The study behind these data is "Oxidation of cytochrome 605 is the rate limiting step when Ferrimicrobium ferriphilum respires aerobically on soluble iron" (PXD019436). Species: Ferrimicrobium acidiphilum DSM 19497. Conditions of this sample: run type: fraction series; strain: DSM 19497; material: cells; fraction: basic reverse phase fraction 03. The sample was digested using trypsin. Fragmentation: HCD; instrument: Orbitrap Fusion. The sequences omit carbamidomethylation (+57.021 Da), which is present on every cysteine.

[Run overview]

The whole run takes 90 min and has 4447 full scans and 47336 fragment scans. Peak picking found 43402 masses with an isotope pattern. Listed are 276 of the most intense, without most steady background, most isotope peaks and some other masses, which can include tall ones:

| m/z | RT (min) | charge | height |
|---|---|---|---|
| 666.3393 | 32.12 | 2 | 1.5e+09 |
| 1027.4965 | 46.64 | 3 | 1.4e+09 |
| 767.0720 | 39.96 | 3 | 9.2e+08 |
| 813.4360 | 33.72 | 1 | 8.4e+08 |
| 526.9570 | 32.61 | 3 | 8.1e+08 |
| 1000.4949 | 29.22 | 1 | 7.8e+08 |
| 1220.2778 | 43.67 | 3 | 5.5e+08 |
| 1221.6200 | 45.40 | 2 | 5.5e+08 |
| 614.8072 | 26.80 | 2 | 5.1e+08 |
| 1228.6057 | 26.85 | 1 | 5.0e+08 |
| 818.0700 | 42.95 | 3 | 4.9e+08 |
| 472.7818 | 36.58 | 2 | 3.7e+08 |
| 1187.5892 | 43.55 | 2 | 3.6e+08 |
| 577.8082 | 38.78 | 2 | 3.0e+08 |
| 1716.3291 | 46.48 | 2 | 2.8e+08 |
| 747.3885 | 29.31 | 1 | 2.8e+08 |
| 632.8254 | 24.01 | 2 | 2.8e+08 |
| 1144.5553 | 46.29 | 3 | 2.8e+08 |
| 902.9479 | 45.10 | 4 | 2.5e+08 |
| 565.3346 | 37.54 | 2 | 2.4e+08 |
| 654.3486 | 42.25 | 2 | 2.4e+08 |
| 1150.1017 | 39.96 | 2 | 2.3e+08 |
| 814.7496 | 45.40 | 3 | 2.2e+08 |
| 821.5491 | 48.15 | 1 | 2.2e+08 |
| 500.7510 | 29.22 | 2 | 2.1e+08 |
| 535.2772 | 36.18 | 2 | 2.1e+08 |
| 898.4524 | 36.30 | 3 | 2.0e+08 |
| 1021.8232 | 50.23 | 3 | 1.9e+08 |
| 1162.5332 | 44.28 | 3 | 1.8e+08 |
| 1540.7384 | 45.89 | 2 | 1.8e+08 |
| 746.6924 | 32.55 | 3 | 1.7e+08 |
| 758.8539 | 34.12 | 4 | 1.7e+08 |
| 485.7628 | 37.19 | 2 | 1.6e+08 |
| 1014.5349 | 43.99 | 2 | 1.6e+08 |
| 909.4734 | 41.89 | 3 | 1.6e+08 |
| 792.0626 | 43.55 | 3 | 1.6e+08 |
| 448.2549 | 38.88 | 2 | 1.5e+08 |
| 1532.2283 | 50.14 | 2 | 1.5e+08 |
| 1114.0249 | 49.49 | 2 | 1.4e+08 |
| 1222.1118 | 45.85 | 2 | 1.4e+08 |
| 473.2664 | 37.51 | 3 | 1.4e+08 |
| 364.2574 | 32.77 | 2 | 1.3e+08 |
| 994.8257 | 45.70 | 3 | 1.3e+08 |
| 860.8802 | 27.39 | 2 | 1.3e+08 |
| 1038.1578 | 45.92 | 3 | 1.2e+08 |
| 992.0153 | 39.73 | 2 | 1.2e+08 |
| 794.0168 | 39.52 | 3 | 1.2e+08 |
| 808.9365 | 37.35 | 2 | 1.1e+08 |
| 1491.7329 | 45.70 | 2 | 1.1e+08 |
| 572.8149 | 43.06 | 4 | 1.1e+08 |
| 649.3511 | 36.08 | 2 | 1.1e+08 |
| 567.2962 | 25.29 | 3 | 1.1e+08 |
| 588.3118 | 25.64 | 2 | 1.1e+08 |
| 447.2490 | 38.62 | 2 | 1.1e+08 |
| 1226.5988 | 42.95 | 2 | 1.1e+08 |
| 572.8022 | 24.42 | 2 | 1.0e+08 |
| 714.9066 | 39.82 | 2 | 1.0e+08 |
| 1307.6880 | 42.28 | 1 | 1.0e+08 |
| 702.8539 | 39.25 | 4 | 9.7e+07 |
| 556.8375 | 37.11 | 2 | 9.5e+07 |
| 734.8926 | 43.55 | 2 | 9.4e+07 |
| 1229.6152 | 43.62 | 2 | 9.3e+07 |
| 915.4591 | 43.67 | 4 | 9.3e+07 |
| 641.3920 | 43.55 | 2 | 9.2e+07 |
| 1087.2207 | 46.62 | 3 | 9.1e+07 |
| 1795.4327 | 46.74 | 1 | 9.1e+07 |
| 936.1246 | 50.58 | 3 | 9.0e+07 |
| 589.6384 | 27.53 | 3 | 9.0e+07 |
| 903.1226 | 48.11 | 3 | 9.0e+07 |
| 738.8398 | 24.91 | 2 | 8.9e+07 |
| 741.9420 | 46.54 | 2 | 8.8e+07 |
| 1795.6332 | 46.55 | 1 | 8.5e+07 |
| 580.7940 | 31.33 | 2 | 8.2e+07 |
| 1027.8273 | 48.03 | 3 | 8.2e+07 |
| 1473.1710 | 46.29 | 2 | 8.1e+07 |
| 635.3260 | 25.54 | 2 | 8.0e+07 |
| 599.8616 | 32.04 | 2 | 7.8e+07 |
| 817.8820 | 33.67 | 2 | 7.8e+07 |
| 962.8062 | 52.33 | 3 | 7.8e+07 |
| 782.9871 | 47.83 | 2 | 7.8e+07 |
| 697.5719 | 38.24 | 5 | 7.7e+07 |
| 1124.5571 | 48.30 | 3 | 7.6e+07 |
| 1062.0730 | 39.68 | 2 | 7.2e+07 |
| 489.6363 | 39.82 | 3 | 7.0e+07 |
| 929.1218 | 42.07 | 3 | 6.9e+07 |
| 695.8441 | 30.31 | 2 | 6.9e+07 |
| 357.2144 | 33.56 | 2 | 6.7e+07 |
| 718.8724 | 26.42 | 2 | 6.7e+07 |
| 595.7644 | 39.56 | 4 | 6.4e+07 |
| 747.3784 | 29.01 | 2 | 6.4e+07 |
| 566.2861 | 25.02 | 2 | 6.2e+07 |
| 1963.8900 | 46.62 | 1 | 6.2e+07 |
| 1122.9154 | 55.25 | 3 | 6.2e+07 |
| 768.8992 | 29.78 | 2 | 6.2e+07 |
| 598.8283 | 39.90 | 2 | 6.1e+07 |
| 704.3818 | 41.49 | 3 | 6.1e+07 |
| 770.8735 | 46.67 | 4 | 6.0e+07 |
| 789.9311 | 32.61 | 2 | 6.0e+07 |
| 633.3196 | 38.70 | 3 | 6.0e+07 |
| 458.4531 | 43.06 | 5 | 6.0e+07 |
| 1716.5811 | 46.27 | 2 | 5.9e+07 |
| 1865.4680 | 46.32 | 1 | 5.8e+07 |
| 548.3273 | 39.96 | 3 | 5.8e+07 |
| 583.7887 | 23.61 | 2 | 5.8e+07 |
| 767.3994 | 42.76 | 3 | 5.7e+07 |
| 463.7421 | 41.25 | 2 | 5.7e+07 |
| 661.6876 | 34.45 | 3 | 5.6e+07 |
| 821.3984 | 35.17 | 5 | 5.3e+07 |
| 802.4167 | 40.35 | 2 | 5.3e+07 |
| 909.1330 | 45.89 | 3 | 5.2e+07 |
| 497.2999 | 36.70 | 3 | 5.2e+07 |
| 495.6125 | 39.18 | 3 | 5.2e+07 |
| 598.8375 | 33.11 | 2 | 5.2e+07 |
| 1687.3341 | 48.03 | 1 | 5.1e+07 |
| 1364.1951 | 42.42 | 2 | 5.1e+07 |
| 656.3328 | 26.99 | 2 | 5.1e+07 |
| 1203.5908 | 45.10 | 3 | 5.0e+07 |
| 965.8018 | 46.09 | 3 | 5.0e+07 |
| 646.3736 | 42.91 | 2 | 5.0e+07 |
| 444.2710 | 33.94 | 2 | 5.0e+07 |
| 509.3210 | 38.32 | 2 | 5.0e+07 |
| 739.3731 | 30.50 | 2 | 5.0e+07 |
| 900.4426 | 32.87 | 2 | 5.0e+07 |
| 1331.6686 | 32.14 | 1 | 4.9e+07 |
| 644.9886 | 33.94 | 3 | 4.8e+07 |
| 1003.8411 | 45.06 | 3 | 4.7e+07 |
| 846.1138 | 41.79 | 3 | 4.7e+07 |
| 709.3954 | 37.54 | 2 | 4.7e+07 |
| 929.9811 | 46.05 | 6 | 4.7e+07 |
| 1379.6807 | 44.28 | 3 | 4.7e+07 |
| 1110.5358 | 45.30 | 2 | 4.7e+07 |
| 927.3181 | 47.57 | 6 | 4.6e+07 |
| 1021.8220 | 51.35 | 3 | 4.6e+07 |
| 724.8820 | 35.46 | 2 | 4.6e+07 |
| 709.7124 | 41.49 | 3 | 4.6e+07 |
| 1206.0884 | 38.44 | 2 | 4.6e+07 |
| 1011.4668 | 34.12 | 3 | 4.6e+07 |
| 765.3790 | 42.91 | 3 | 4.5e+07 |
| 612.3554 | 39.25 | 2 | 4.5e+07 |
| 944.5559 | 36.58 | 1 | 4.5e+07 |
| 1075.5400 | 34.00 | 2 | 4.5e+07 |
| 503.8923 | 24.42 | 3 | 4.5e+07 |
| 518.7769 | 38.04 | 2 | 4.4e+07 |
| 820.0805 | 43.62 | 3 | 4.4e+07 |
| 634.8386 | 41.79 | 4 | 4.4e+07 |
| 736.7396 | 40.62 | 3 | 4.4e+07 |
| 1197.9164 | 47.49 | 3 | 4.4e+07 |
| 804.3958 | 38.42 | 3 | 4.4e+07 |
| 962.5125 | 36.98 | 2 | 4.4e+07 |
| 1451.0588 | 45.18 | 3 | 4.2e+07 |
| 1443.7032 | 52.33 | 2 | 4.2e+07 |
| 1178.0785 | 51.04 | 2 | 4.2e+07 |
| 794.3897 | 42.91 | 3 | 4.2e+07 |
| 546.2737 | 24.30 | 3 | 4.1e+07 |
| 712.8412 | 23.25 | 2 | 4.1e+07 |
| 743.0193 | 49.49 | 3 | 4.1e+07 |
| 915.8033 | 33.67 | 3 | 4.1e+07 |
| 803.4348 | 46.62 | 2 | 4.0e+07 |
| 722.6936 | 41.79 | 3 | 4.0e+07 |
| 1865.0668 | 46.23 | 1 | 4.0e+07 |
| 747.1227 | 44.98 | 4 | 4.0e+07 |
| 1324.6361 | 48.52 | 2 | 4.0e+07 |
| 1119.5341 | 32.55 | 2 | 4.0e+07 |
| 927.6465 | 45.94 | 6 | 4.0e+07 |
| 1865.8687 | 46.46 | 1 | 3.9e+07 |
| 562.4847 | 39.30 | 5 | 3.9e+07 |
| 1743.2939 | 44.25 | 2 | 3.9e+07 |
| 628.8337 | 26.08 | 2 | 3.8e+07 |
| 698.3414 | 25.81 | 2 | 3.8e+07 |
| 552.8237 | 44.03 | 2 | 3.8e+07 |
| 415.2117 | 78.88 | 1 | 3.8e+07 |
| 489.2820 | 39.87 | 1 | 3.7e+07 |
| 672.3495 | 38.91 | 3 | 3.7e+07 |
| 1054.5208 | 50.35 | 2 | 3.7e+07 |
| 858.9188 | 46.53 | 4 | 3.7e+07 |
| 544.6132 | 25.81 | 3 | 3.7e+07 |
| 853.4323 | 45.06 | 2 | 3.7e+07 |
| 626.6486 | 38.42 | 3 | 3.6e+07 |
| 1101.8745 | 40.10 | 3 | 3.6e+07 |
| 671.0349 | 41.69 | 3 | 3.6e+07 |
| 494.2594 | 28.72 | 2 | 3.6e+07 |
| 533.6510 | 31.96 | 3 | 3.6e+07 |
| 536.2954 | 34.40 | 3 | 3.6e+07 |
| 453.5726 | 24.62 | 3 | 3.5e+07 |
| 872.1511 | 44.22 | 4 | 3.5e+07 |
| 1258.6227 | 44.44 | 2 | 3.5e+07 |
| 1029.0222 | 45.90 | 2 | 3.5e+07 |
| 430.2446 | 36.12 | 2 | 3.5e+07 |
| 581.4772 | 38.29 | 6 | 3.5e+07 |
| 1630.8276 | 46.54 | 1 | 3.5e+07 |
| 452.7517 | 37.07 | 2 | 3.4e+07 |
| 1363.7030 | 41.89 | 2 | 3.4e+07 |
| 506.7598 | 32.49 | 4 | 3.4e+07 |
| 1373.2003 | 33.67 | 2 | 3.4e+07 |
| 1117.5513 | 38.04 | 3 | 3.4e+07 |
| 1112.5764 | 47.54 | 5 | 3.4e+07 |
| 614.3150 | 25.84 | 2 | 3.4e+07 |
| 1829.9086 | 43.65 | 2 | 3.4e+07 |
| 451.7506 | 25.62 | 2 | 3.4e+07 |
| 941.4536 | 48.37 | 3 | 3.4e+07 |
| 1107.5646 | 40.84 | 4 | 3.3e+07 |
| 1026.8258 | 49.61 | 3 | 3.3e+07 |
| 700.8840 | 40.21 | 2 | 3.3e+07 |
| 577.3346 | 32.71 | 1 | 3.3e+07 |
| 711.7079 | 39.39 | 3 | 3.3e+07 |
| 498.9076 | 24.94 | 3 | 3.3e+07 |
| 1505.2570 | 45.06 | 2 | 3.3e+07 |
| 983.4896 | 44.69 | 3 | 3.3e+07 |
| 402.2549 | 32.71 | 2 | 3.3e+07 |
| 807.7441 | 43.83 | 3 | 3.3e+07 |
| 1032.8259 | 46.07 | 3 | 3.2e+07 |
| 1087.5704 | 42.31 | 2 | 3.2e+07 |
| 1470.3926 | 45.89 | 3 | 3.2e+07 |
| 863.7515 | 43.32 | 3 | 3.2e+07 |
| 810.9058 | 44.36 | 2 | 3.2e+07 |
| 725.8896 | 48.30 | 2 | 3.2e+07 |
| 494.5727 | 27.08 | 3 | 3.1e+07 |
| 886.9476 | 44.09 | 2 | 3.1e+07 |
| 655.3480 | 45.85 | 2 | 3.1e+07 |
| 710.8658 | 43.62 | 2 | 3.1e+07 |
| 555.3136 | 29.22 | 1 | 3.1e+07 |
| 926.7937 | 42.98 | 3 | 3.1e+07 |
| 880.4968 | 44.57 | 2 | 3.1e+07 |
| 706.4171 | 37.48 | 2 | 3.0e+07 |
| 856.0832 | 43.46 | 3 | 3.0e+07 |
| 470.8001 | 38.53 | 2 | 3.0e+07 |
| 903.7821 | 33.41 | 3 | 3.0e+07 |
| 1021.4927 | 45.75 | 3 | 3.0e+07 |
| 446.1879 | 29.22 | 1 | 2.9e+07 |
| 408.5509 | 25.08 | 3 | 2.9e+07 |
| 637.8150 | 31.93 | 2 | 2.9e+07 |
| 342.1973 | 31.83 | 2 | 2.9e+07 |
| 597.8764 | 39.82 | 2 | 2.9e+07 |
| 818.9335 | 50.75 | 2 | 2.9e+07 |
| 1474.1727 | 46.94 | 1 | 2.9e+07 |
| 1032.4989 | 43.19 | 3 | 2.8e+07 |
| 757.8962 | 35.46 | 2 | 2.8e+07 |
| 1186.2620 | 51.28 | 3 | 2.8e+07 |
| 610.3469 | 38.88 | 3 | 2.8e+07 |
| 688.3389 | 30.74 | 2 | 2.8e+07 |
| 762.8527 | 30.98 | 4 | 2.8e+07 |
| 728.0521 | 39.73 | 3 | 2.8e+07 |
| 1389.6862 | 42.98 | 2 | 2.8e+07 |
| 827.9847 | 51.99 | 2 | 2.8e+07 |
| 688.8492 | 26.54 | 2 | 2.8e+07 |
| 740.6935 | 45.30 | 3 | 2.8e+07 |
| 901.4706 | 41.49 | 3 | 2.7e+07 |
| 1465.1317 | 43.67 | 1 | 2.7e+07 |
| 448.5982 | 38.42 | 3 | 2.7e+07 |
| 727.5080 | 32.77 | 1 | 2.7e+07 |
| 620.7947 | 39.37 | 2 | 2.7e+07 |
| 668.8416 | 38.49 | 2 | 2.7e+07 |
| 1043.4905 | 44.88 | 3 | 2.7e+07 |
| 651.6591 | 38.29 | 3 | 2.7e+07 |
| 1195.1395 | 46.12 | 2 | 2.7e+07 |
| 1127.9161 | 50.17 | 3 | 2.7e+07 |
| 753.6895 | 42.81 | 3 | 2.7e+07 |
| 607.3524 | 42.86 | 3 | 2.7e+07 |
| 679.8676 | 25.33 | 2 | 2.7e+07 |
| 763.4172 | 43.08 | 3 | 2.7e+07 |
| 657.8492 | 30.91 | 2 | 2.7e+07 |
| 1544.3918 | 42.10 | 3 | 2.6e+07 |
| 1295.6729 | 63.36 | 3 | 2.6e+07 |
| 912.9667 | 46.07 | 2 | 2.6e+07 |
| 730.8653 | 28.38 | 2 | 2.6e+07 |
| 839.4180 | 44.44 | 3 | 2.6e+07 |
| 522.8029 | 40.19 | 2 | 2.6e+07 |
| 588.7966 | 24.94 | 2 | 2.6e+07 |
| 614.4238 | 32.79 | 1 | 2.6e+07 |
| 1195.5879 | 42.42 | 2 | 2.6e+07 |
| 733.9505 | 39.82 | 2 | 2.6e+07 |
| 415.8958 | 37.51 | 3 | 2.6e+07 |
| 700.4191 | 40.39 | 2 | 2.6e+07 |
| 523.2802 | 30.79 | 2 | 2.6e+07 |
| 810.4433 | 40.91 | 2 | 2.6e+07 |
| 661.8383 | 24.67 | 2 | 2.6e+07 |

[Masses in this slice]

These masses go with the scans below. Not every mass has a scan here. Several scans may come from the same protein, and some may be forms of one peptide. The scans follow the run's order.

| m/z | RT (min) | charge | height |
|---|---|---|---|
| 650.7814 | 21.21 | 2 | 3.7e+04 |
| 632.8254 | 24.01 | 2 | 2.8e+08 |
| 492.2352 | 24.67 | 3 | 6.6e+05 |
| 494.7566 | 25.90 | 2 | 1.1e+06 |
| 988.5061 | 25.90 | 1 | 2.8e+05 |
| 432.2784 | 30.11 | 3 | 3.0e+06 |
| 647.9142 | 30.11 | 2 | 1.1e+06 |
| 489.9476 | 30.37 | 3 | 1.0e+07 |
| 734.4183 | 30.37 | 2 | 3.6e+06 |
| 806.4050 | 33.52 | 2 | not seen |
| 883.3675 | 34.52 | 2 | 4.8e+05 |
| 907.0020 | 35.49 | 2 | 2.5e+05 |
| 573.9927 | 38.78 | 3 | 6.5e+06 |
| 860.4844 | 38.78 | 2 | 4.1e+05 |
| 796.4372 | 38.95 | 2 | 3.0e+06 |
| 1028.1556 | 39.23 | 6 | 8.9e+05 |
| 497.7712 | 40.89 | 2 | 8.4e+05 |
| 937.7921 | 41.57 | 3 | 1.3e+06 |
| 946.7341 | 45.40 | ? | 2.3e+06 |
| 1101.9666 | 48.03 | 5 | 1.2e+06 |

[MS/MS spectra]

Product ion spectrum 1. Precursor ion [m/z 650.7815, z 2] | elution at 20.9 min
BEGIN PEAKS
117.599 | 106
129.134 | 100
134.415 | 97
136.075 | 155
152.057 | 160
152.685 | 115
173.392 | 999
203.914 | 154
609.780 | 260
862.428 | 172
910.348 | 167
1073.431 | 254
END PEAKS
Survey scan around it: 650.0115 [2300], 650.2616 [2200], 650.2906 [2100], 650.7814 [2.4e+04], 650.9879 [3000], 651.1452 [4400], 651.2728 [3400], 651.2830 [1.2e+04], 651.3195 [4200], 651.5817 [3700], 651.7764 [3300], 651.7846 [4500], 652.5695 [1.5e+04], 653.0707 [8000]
Labelled peaks:
y8 1073.431
y7 910.348
immonium Y 136.075
Possible sequences: {"QVYDQM(ox)M(ox)EPK": "60%", "another sequence or form": "40%"}

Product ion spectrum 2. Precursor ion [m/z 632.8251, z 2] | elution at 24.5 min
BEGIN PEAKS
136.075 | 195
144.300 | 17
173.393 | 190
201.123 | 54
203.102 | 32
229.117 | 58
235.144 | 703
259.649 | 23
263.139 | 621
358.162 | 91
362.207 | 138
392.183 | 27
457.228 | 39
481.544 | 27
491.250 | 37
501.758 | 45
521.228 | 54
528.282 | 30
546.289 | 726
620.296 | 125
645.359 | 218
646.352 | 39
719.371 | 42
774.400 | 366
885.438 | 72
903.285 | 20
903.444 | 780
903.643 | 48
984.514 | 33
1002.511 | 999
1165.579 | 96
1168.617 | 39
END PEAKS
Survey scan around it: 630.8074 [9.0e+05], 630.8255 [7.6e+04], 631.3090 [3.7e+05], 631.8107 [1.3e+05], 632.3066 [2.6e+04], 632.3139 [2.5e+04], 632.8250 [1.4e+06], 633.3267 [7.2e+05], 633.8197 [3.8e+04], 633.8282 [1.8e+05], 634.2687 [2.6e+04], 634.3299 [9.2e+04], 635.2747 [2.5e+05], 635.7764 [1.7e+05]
Labelled peaks: no assignments
Possible sequences: unknown

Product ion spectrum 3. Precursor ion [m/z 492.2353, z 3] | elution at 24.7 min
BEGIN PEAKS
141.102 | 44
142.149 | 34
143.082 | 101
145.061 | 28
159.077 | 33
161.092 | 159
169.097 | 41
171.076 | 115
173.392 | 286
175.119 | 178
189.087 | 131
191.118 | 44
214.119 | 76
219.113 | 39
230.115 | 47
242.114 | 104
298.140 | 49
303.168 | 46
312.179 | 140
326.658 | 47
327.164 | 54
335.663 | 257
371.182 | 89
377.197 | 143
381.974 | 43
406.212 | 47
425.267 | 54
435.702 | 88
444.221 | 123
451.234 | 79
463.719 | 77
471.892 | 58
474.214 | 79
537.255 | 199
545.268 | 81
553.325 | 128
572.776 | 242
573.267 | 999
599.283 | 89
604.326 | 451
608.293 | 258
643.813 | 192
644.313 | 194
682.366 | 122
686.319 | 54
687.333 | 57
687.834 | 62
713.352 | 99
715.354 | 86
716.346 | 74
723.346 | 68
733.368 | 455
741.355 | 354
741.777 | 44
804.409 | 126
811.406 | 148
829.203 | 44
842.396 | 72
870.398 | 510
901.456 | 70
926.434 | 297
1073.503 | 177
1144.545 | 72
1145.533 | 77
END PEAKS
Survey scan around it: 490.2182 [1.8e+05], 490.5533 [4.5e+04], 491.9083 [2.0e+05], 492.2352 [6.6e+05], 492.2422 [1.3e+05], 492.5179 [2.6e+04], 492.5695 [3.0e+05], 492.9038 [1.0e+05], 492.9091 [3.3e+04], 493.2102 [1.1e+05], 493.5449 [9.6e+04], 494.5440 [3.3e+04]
Labelled peaks:
y7 926.434
y10(2+) 608.293
y9(2+) 572.776
y8(2+) 537.255
y11(2+)+i 644.313
y11(2+) 643.813
y1 175.119
y8 1073.503
a2 161.092
y6 811.406
y2 312.179
b2 189.087
y4 553.325
y5 682.366
b2-H2O 171.076
b3-H2O 242.114
y10-H2O(2+) 599.283
y7(2+) 463.719
b11-H2O 1145.533
internal-AAA 214.119
y9 1144.545
y12(2+)+i 687.834
y12(2+) 687.333
y3 425.267
internal-SAA 230.115
y6(2+) 406.212
Possible sequences: {"TSAAAFDEEQIHR": "99%"}

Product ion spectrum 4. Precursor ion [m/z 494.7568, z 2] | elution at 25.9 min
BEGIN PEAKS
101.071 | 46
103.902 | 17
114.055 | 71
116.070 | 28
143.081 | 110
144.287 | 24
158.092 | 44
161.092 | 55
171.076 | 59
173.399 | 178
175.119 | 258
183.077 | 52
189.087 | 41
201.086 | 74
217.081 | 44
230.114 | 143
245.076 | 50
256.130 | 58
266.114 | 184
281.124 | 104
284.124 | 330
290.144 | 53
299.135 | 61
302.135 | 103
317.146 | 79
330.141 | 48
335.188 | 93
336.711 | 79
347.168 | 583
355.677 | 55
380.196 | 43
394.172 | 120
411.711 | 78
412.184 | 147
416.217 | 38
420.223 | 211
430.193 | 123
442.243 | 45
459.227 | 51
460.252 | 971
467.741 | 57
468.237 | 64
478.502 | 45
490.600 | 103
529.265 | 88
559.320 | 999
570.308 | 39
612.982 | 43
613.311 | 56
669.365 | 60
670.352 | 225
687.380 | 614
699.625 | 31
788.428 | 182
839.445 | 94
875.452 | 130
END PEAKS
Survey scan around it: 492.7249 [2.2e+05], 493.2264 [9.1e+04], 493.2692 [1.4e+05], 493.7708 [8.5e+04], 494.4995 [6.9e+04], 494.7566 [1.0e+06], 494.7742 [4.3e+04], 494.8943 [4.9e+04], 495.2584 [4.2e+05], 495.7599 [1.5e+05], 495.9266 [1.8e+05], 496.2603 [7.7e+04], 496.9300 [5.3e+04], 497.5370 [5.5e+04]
Labelled peaks:
y5 559.320
y4 460.252
y6 687.380
y3 347.168
b3-H2O 284.124
y1 175.119
y6-NH3 670.352
y7 788.428
b4-H2O 412.184
internal-TQ 230.114
y8 875.452
b4 430.193
b3 302.135
y6-H2O(2+) 335.188
b5 529.265
internal-STQ 317.146
b2 201.086
b1 114.055
internal-STQ-H2O 299.135
y6-H2O 669.365
internal-ST-H2O 171.076
internal-ST-CO 161.092
y2 290.144
b2-H2O 183.077
y3-NH3 330.141
immonium Q 101.071
y4-H2O 442.243
y1-NH3 158.092
internal-ST 189.087
internal-STQV 416.217
Possible sequences: {"(ac)-ASTQVIGDR": "99%"}

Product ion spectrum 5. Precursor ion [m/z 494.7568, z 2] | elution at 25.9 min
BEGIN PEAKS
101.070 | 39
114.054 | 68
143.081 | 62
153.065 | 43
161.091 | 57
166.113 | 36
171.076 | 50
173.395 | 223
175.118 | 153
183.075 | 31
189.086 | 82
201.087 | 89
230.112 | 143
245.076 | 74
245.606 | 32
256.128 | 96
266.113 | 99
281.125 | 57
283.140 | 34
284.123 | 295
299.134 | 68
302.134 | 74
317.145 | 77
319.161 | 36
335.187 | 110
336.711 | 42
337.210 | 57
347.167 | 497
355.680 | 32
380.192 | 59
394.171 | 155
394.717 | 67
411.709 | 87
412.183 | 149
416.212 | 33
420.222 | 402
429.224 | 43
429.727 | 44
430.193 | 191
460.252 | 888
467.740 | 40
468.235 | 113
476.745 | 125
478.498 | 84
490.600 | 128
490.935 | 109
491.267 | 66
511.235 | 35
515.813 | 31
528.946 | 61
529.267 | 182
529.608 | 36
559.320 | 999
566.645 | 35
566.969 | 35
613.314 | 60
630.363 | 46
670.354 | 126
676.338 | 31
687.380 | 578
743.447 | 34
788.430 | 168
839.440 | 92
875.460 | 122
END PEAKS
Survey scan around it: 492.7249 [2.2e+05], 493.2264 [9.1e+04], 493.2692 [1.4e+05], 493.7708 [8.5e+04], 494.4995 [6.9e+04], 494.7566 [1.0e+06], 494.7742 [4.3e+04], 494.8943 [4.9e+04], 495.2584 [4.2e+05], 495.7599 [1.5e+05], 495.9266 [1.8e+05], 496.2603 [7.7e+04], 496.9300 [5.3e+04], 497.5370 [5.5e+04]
The same precursor as scan 4 and at about the same time. Recurring here: that scan's b5, y1, y3, y4, y5, y6, y7 and y8.
Labelled peaks:
y5 559.320
y4 460.252
y6 687.380
y3 347.167
b3-H2O 284.123
b4 430.193
b5 529.267
y7 788.430
y1 175.118
b4-H2O 412.183
internal-TQ 230.112
y6-NH3 670.354
y8 875.460
y6-H2O(2+) 335.187
b2 201.087
internal-ST 189.086
internal-STQ 317.145
b3 302.134
b1 114.054
internal-STQ-H2O 299.134
y7(2+) 394.717
internal-ST-CO 161.091
internal-ST-H2O 171.076
y8-H2O(2+)+i 429.727
y8-H2O(2+) 429.224
immonium Q 101.070
internal-STQV 416.212
b2-H2O 183.075
Possible sequences: {"(ac)-ASTQVIGDR": "99%"}

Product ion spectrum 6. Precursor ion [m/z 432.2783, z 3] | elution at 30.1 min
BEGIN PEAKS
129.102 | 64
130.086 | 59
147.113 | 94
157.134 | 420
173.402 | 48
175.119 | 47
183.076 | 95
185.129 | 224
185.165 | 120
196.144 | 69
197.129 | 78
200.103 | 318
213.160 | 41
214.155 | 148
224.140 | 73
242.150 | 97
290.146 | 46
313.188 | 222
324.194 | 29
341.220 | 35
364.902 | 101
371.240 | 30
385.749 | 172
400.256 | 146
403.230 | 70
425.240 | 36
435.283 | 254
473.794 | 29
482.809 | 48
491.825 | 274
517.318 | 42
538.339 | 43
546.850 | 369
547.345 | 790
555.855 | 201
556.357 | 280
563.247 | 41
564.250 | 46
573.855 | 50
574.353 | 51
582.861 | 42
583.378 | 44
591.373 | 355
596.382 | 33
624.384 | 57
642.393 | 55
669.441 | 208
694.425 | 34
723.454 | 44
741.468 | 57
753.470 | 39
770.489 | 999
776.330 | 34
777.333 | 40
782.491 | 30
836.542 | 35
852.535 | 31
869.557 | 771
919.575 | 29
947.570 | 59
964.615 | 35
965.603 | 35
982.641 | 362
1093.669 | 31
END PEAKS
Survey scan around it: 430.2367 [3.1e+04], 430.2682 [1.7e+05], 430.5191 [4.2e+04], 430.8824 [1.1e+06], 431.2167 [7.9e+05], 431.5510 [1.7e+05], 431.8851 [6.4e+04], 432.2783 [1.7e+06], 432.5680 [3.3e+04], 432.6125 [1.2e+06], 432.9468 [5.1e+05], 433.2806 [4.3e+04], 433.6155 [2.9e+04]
Labelled peaks:
y7 770.489
y10-NH3(2+) 547.345
y8 869.557
a2 157.134
y10-H2O(2+) 546.850
y9 982.641
y11(2+) 591.373
internal-AQ 200.103
y5 556.357
y9(2+) 491.825
y8(2+) 435.283
b2 185.129
b3 313.188
y6 669.441
y10(2+) 555.855
y7(2+) 385.749
internal-QL-CO 214.155
y4 400.256
internal-LV-CO 185.165
internal-QL 242.150
y1 147.113
y1-H2O 129.102
y1-NH3 130.086
y11-NH3(2+) 582.861
internal-LV 213.160
y7-NH3 753.470
internal-QLV 341.220
y8-NH3 852.535
y10-NH3 1093.669
internal-TIR 371.240
Possible sequences: {"LAQLVTIRPGVK": "99%"}

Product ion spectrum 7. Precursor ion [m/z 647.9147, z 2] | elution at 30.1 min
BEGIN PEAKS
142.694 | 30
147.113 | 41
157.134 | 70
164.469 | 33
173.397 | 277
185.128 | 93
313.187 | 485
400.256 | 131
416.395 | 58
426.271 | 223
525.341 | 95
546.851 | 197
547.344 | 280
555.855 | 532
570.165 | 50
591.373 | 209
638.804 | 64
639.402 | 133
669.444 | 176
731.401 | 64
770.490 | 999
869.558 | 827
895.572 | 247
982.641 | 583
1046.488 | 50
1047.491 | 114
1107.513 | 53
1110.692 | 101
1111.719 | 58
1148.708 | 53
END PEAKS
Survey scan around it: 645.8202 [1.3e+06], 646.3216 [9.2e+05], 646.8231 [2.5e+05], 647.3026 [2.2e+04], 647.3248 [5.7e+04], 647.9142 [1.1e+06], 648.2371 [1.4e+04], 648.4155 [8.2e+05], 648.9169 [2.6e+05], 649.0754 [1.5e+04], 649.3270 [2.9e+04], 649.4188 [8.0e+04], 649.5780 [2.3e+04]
The same neutral mass as scan 6, in a different charge state and at about the same time. Shared peaks include scan 6's y1, y4, y6, y7, y8, y9, y10(2+) and y11(2+).
Labelled peaks:
y7 770.490
y8 869.558
y9 982.641
y10(2+) 555.855
b3 313.187
y10-NH3(2+) 547.344
b8 895.572
b4 426.271
y11(2+) 591.373
y10-H2O(2+) 546.851
y6 669.444
parent-NH3(2+) 639.402
y4 400.256
y10 1110.692
b5 525.341
b2 185.128
a2 157.134
b11 1148.708
y1 147.113
Possible sequences: {"LAQLVTIRPGVK": "99%"}

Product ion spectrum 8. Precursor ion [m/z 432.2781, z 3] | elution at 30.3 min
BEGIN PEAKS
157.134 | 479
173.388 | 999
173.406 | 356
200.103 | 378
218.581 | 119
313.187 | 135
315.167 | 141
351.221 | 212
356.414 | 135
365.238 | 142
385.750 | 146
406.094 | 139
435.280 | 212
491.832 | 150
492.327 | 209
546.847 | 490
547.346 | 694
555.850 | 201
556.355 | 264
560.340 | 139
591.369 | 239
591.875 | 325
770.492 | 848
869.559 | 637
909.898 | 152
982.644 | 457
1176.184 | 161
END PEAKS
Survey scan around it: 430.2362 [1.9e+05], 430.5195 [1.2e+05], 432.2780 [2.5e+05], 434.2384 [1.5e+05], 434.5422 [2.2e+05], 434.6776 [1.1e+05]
The same precursor as scan 6 and at about the same time. The peaks in common include that scan's y7, y7(2+), y8, y8(2+), y9, y9(2+), y10(2+) and y11(2+).
Labelled peaks:
y7 770.492
y10-NH3(2+) 547.346
y8 869.559
y10-H2O(2+) 546.847
a2 157.134
y9 982.644
internal-AQ 200.103
y11(2+)+i 591.875
y5 556.355
y11(2+) 591.369
y8(2+) 435.280
y10(2+) 555.850
y9(2+) 491.832
y7(2+) 385.750
b3 313.187
Possible sequences: {"LAQLVTIRPGVK": "99%"}

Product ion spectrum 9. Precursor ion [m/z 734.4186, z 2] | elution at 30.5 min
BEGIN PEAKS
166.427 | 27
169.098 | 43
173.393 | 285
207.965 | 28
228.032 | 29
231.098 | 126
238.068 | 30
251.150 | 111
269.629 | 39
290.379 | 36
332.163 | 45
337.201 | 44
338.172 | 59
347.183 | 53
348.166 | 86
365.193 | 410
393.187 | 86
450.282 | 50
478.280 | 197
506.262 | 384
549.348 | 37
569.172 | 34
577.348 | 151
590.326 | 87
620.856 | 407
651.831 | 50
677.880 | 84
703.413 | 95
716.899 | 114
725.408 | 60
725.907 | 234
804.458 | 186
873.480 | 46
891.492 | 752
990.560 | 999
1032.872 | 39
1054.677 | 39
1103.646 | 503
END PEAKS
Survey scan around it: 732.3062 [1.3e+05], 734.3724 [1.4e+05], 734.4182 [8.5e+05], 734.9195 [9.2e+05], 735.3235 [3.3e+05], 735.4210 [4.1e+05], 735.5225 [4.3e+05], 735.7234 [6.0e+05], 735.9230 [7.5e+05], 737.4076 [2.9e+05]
Labelled peaks:
y10 990.560
y9 891.492
y11 1103.646
b3 365.193
y12(2+) 620.856
parent-NH3(2+) 725.907
b4 478.280
y8 804.458
b5 577.348
internal-HL 251.150
y7 703.413
y6 590.326
b3-NH3 348.166
y13(2+) 677.880
parent-H2O(2+) 725.408
b3-H2O 347.183
a4 450.282
y9-H2O 873.480
a3 337.201
a5 549.348
Possible sequences: {"LNHLVSTLSTAGVR": "99%"}

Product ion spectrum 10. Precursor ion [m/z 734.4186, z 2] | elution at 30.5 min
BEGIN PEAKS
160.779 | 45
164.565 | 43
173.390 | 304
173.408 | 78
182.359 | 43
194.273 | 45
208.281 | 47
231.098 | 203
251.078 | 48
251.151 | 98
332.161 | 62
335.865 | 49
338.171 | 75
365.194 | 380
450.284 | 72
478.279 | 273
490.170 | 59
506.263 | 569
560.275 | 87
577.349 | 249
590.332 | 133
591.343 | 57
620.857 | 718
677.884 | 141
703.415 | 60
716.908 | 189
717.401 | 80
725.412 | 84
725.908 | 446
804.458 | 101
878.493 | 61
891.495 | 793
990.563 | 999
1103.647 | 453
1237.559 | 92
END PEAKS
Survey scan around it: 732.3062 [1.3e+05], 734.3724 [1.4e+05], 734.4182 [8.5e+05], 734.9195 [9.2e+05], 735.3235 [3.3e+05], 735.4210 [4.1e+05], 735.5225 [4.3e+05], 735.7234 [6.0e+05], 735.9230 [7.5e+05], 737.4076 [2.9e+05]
Same precursor as scan 9 and at about the same time. Shared peaks include that scan's y6, y7, y8, y9, y10, y11, y12(2+) and y13(2+).
Labelled peaks:
y10 990.563
y9 891.495
y12(2+) 620.857
y11 1103.647
parent-NH3(2+) 725.908
b3 365.194
b4 478.279
b5 577.349
y13(2+) 677.884
y6 590.332
y8 804.458
internal-HL 251.151
parent-H2O(2+) 725.412
a4 450.284
y7 703.415
Possible sequences: {"LNHLVSTLSTAGVR": "99%"}

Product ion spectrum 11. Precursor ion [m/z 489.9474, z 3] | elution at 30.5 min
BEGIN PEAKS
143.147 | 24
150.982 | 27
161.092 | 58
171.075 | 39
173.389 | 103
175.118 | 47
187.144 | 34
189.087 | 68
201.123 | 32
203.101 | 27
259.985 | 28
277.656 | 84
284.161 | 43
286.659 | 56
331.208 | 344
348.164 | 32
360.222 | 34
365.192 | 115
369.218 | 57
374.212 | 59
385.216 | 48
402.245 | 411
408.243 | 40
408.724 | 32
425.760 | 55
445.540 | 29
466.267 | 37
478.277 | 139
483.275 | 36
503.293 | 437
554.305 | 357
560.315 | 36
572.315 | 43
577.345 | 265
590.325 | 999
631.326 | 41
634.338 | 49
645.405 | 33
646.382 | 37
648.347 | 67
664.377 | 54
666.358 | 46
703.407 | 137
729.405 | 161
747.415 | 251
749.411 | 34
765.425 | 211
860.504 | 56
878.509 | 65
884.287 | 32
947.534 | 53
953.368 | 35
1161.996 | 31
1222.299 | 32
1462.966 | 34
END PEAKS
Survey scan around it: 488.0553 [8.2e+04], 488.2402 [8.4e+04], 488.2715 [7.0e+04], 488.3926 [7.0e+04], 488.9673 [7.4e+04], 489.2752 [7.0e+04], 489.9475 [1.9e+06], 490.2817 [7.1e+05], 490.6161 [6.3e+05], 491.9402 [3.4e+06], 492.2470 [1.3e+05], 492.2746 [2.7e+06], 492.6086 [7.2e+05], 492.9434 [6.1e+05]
Same neutral mass as scan 9, at another charge and at about the same time. Shared peaks include that scan's b3, b4, b5, y6 and y7.
Labelled peaks:
y6 590.325
y5 503.293
y4 402.245
y3 331.208
b5 577.345
b7-H2O 747.415
b7 765.425
b4 478.277
y7 703.407
b3 365.192
internal-ST 189.087
b8 878.509
b7-H2O(2+) 374.212
internal-ST-CO 161.092
y6-H2O(2+) 286.659
b8-H2O 860.504
b6 664.377
b9-H2O 947.534
y4-NH3 385.216
y1 175.118
y6-H2O 572.315
internal-ST-H2O 171.075
b9(2+) 483.275
b5-NH3 560.315
b3-NH3 348.164
internal-LS 201.123
Possible sequences: {"LNHLVSTLSTAGVR": "99%"}

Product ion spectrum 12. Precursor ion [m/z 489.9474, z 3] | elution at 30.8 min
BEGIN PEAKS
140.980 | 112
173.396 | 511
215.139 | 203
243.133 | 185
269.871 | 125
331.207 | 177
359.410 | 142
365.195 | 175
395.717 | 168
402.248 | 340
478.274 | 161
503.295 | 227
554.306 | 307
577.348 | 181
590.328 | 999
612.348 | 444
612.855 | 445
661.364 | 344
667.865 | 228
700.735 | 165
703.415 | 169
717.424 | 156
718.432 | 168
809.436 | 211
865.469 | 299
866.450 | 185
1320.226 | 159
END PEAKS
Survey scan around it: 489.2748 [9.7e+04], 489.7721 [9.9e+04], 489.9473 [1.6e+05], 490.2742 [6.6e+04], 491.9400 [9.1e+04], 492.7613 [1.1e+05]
The same precursor as scan 11 and at about the same time. Shared peaks include scan 11's b3, b4, b5, y3, y4, y5, y6 and y7.
Labelled peaks:
y6 590.328
y12-NH3(2+)+i 612.855
y12-NH3(2+) 612.348
y4 402.248
y5 503.295
internal-TL 215.139
b5 577.348
y3 331.207
b3 365.195
y7 703.415
b4 478.274
Possible sequences: {"LNHLVSTLSTAGVR": "99%"}

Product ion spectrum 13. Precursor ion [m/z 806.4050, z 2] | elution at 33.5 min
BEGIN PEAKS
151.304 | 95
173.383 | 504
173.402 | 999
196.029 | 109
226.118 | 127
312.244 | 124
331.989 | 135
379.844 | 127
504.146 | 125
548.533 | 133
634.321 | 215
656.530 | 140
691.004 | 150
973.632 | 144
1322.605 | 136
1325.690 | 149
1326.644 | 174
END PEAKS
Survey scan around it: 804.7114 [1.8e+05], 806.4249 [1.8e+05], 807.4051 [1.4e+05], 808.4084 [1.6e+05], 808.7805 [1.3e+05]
Labelled peaks: no assignments
Possible sequences: unidentified

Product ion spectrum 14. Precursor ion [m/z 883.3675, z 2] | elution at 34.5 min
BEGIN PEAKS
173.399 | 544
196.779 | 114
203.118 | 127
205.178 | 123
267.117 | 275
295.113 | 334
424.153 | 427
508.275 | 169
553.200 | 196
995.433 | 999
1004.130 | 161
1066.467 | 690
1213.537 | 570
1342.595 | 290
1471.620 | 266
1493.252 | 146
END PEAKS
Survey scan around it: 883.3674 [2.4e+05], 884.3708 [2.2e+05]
Labelled peaks:
y9 995.433
y10 1066.467
y11 1213.537
b3 424.153
b2 295.113
y12 1342.595
a2 267.117
y13 1471.620
b4 553.200
y4 508.275
Possible sequences: {"M(ox)FEQ(deam)FAGGDEEFVDK": "90%"}

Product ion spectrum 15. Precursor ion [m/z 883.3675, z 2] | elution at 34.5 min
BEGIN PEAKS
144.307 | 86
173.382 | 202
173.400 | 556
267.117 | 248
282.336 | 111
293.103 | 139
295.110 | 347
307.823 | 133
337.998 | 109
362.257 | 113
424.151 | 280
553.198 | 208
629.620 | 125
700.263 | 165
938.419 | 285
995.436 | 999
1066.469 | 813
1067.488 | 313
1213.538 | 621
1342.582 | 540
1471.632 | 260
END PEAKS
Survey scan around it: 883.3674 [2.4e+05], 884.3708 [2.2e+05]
The same precursor as scan 14 and at about the same time. Shared peaks include that scan's b2, b3, b4, y9, y10, y11, y12 and y13.
Labelled peaks:
y9 995.436
y10 1066.469
y11 1213.538
y12 1342.582
b2 295.110
y8 938.419
b3 424.151
y13 1471.632
a2 267.117
b4 553.198
b5 700.263
Possible sequences: {"M(ox)FEQ(deam)FAGGDEEFVDK": "90%"}

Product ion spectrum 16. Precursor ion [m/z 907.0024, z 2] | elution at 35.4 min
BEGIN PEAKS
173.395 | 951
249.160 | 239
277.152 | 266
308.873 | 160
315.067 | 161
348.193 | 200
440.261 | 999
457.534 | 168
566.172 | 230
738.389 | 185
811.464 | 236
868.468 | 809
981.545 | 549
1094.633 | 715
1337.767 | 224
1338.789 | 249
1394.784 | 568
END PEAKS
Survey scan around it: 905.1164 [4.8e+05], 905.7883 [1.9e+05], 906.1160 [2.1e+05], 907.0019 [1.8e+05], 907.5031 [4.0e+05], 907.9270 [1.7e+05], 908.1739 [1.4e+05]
Labelled peaks:
y4 440.261
y10 868.468
y12 1094.633
y16 1394.784
y11 981.545
b2 277.152
a2 249.160
y15 1337.767
b3 348.193
Possible sequences: {"YLAAGSGVLLGGSAGVPPAR": "90%"}

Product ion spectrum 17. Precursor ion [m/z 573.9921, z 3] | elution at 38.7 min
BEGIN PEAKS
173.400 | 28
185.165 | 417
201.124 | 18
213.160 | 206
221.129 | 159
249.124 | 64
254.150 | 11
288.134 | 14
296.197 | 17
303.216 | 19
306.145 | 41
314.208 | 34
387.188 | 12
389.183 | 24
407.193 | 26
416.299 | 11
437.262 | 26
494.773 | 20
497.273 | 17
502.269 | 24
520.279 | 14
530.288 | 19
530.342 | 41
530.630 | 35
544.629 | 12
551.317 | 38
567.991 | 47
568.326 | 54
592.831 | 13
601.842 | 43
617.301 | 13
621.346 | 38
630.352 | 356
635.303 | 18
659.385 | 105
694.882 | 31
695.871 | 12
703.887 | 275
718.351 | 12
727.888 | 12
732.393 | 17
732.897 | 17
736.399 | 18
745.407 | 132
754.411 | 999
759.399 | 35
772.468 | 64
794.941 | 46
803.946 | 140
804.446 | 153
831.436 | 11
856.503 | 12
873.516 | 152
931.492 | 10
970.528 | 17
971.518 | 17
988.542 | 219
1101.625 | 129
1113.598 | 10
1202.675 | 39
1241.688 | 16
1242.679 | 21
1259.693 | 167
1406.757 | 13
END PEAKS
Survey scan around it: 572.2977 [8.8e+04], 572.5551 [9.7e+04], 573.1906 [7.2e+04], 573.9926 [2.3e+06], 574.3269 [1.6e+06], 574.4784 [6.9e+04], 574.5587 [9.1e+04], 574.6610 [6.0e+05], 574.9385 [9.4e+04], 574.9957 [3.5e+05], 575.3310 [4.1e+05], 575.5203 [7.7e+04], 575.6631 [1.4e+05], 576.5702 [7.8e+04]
Labelled peaks:
y13(2+) 754.411
a2 185.165
y11(2+) 630.352
y12(2+) 703.887
y8 988.542
b2 213.160
y11 1259.693
internal-TF-CO 221.129
y14(2+)+i 804.446
y7 873.516
y14(2+) 803.946
y13-H2O(2+) 745.407
y9 1101.625
y5 659.385
y6 772.468
internal-TF 249.124
parent-H2O(3+)+i 568.326
parent-H2O(3+) 567.991
y14-H2O(2+) 794.941
y10(2+) 601.842
internal-TFG 306.145
y4 530.342
y10 1202.675
y9(2+) 551.317
y11-H2O(2+) 621.346
b3 314.208
y12-H2O(2+) 694.882
y7(2+) 437.262
internal-TFGT 407.193
y11-NH3 1242.679
y8(2+) 494.773
y2 303.216
internal-VT 201.124
y8-NH3 971.518
y8-H2O 970.528
b3-H2O 296.197
y11-H2O 1241.688
internal-TFG-H2O 288.134
y12 1406.757
y10-H2O(2+) 592.831
internal-GTLD 387.188
y3 416.299
Possible sequences: {"IVTFGTLDTLENLRK": "99%"}

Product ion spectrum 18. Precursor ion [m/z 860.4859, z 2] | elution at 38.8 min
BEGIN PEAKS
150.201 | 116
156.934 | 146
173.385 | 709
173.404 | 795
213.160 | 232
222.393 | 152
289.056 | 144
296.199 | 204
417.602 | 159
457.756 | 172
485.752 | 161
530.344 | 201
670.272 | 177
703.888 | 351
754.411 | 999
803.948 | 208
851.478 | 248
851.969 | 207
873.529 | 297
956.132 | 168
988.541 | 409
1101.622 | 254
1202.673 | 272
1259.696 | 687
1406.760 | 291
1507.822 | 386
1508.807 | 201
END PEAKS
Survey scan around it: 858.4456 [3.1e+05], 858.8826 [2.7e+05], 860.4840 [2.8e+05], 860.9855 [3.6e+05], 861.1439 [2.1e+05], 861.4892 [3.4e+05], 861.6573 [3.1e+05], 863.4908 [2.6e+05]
Same neutral mass as scan 17, in a different charge state and at about the same time. Shared peaks include that scan's y8, y9, y10, y11, y12, y12(2+), y13(2+) and y14(2+).
Labelled peaks:
y13(2+) 754.411
y11 1259.696
y8 988.541
y13 1507.822
y12(2+) 703.888
y7 873.529
y12 1406.760
y10 1202.673
y9 1101.622
parent-H2O(2+) 851.478
b2 213.160
y14(2+) 803.948
parent-NH3(2+) 851.969
b3-H2O 296.199
y4 530.344
Possible sequences: {"IVTFGTLDTLENLRK": "99%"}

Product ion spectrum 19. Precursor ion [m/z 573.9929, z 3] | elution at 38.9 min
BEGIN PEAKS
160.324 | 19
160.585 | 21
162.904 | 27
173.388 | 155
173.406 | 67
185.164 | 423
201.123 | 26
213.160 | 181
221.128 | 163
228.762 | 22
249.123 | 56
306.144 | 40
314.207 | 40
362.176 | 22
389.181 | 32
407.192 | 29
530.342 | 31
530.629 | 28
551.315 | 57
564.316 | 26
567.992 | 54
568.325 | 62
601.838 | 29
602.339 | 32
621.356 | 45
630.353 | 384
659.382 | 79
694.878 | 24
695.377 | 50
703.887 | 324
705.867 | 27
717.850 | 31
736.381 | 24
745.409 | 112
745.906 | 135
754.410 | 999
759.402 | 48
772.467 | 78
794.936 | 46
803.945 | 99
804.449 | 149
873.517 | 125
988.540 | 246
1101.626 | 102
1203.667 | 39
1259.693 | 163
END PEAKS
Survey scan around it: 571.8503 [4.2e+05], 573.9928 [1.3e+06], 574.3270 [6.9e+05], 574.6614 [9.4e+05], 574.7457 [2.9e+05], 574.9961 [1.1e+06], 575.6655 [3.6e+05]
The same neutral mass as scan 18, at another charge and at about the same time. Shared peaks include that scan's y4, y7, y8, y9, y11, y12(2+), y13(2+) and y14(2+).
Labelled peaks:
y13(2+) 754.410
a2 185.164
y11(2+) 630.353
y12(2+) 703.887
y8 988.540
b2 213.160
internal-TF-CO 221.128
y11 1259.693
y14(2+)+i 804.449
y13-NH3(2+) 745.906
y7 873.517
y13-H2O(2+) 745.409
y9 1101.626
y14(2+) 803.945
y5 659.382
y6 772.467
parent-NH3(3+) 568.325
y9(2+) 551.315
internal-TF 249.123
parent-H2O(3+) 567.992
y12-NH3(2+) 695.377
y14-H2O(2+) 794.936
internal-TFG 306.144
b3 314.207
y10(2+)+i 602.339
y4 530.342
internal-TFGT 407.192
y10(2+) 601.838
internal-VT 201.123
y12-H2O(2+) 694.878
Possible sequences: {"IVTFGTLDTLENLRK": "99%"}

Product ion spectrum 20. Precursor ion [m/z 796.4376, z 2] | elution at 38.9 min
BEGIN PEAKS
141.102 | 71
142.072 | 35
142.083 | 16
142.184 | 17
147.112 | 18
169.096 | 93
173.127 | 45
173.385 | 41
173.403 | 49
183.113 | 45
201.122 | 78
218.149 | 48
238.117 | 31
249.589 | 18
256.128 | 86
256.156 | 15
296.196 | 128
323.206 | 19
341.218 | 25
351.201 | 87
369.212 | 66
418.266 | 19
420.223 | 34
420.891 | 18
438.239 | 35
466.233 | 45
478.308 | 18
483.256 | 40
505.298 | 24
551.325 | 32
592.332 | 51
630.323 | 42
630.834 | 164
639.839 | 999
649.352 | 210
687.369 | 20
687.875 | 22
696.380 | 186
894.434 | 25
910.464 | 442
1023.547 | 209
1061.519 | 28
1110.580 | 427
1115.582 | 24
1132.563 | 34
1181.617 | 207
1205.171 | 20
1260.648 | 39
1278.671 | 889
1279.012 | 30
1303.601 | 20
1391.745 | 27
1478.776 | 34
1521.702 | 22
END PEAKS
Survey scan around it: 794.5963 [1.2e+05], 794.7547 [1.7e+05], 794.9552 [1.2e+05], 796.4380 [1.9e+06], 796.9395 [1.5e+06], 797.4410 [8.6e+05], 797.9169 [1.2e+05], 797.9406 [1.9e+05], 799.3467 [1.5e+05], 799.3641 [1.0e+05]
Labelled peaks:
y13(2+) 639.839
y13 1278.671
y9 910.464
y11 1110.580
y7 649.352
y10 1023.547
y12 1181.617
y14(2+) 696.380
y13-H2O(2+) 630.834
b3-H2O 296.196
internal-PA 169.096
internal-PAS 256.128
b2 201.122
internal-PA-CO 141.102
internal-SLPA 369.212
y6 592.332
y2 218.149
b2-H2O 183.113
a2 173.127
internal-PASINF 630.323
internal-PASIN 483.256
y13-H2O 1260.648
y15 1478.776
b6-H2O 551.325
internal-PAS-H2O 238.117
y14 1391.745
y5 505.298
y14-H2O(2+)+i 687.875
y14-H2O(2+) 687.369
y4 418.266
y1 147.112
Possible sequences: {"ISLPASINFGSSSLAK": "99%"}

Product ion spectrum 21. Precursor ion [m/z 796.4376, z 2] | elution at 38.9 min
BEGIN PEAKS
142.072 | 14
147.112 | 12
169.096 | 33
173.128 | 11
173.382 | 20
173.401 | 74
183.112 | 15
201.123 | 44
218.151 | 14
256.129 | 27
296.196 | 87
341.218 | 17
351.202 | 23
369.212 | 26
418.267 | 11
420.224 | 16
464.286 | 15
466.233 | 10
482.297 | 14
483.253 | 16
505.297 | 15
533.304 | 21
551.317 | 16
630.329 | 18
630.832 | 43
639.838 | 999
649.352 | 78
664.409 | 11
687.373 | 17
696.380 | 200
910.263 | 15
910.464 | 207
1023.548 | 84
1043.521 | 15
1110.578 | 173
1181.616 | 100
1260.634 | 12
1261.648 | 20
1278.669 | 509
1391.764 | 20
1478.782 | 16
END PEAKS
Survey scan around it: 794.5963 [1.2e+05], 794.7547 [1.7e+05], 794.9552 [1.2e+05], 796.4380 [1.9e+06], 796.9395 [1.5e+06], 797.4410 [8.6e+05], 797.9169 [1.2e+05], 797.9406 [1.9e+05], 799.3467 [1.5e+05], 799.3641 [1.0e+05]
Same precursor as scan 20 and at about the same time. The peaks in common include scan 20's y10, y11, y12, y13, y13(2+), y14, y14(2+) and y15.
Labelled peaks:
y13(2+) 639.838
y13 1278.669
y9 910.464
y14(2+) 696.380
y11 1110.578
y12 1181.616
b3-H2O 296.196
y10 1023.548
y7 649.352
b2 201.123
y13-H2O(2+) 630.832
internal-PA 169.096
internal-PAS 256.129
internal-SLPA 369.212
b13 1261.648
y14 1391.764
internal-PASINF 630.329
y14-H2O(2+) 687.373
internal-PASIN 483.253
y15 1478.782
b6-H2O 551.317
b5-H2O 464.286
b2-H2O 183.112
y5 505.297
y2 218.151
b5 482.297
y1 147.112
a2 173.128
y4 418.267
b7-H2O 664.409
Possible sequences: {"ISLPASINFGSSSLAK": "99%"}

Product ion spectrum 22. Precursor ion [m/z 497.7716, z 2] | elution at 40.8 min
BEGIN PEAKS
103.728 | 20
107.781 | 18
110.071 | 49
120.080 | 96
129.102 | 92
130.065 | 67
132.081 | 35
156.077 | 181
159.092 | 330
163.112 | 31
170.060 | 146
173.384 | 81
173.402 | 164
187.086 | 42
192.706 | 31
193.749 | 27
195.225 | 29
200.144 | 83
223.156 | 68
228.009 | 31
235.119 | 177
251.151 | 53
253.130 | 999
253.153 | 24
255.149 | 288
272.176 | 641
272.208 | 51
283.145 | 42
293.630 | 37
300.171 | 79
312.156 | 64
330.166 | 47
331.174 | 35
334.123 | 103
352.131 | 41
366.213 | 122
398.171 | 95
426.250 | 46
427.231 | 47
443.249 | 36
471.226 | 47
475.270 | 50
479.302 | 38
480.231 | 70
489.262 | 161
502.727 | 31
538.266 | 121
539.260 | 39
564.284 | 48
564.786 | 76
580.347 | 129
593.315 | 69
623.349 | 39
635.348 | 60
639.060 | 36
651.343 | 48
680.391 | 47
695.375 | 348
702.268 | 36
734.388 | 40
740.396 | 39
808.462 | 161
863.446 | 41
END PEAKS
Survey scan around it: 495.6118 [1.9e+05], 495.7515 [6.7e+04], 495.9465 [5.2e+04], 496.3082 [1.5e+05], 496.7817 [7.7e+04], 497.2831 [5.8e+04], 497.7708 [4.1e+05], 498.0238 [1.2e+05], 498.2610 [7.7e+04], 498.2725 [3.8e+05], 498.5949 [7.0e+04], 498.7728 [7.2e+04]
Labelled peaks:
y2 253.130
a2 272.176
y6 695.375
immonium W 159.092
y1 156.077
y2-H2O 235.119
parent-NH3(2+) 489.262
y7 808.462
y5 580.347
y3 366.213
b2 300.171
internal-LDT-H2O 312.156
immonium H 110.071
internal-LDT 330.166
y4 479.302
internal-LDTL 443.249
Possible sequences: {"WLDTLLPH": "99%"}

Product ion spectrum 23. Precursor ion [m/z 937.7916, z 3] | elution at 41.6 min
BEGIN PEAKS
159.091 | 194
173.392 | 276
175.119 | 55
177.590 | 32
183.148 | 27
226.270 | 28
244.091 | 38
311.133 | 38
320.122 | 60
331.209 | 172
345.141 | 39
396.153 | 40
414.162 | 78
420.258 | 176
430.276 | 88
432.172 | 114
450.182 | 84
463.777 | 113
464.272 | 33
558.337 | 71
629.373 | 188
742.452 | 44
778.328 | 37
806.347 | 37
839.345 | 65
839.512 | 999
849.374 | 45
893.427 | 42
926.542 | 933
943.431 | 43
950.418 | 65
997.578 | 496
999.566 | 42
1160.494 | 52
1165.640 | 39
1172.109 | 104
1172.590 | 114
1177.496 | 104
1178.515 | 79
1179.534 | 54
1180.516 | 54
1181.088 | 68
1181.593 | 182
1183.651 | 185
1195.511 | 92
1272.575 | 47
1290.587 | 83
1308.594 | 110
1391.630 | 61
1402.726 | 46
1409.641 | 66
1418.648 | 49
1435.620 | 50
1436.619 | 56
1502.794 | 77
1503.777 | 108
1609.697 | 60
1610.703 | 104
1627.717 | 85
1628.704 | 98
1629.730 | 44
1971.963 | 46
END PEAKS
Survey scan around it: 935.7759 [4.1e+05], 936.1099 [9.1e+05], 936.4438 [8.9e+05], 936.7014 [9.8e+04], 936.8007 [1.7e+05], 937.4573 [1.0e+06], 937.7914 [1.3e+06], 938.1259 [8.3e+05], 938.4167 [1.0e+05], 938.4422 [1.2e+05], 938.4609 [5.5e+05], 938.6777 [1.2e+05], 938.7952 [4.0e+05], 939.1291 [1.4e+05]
Labelled peaks: no assignments
Possible sequences: no peptide assigned

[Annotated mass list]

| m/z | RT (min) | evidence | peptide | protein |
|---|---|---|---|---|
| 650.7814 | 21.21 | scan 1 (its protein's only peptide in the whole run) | QVYDQM(ox)M(ox)EPK (uncertain) | nqo6, if the peptide is right (rests on one peptide) |
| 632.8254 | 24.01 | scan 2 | unlabelled | - |
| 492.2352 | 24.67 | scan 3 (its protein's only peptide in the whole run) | TSAAAFDEEQIHR | Uncharacterized protein (A0A0D8FV12) (rests on one peptide) |
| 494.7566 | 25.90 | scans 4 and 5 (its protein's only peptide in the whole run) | (ac)-ASTQVIGDR | pyrH (rests on one peptide) |
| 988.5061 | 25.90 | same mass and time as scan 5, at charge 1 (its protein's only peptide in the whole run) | (ac)-ASTQVIGDR | pyrH (rests on one peptide) |
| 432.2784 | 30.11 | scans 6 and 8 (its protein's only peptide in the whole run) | LAQLVTIRPGVK | HicB-like antitoxin of toxin-antitoxin system domain-containing protein (A0A0D8FUV5) (rests on one peptide) |
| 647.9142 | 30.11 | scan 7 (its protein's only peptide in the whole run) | LAQLVTIRPGVK | HicB-like antitoxin of toxin-antitoxin system domain-containing protein (A0A0D8FUV5) (rests on one peptide) |
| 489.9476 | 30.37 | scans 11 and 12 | LNHLVSTLSTAGVR | Uncharacterized protein (A0A0D8FX19) |
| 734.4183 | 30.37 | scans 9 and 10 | LNHLVSTLSTAGVR | Uncharacterized protein (A0A0D8FX19) |
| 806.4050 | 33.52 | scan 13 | unlabelled | - |
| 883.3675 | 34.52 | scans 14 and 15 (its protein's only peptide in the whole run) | M(ox)FEQ(deam)FAGGDEEFVDK | ATP-binding protein (A0A0D8FVM5) (rests on one peptide) |
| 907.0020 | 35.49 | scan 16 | YLAAGSGVLLGGSAGVPPAR | ald |
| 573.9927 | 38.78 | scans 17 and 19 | IVTFGTLDTLENLRK | DegV domain-containing protein (A0A0D8FT53) |
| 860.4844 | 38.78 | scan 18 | IVTFGTLDTLENLRK | DegV domain-containing protein (A0A0D8FT53) |
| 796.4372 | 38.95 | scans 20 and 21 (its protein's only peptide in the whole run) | ISLPASINFGSSSLAK | Molybdate ABC transporter periplasmic substrate-binding protein (A0A0D8FQA8) (rests on one peptide) |
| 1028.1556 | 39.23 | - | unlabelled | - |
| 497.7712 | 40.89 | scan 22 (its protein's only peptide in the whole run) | WLDTLLPH | ydfJ (rests on one peptide) |
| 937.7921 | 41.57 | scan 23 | unlabelled | - |
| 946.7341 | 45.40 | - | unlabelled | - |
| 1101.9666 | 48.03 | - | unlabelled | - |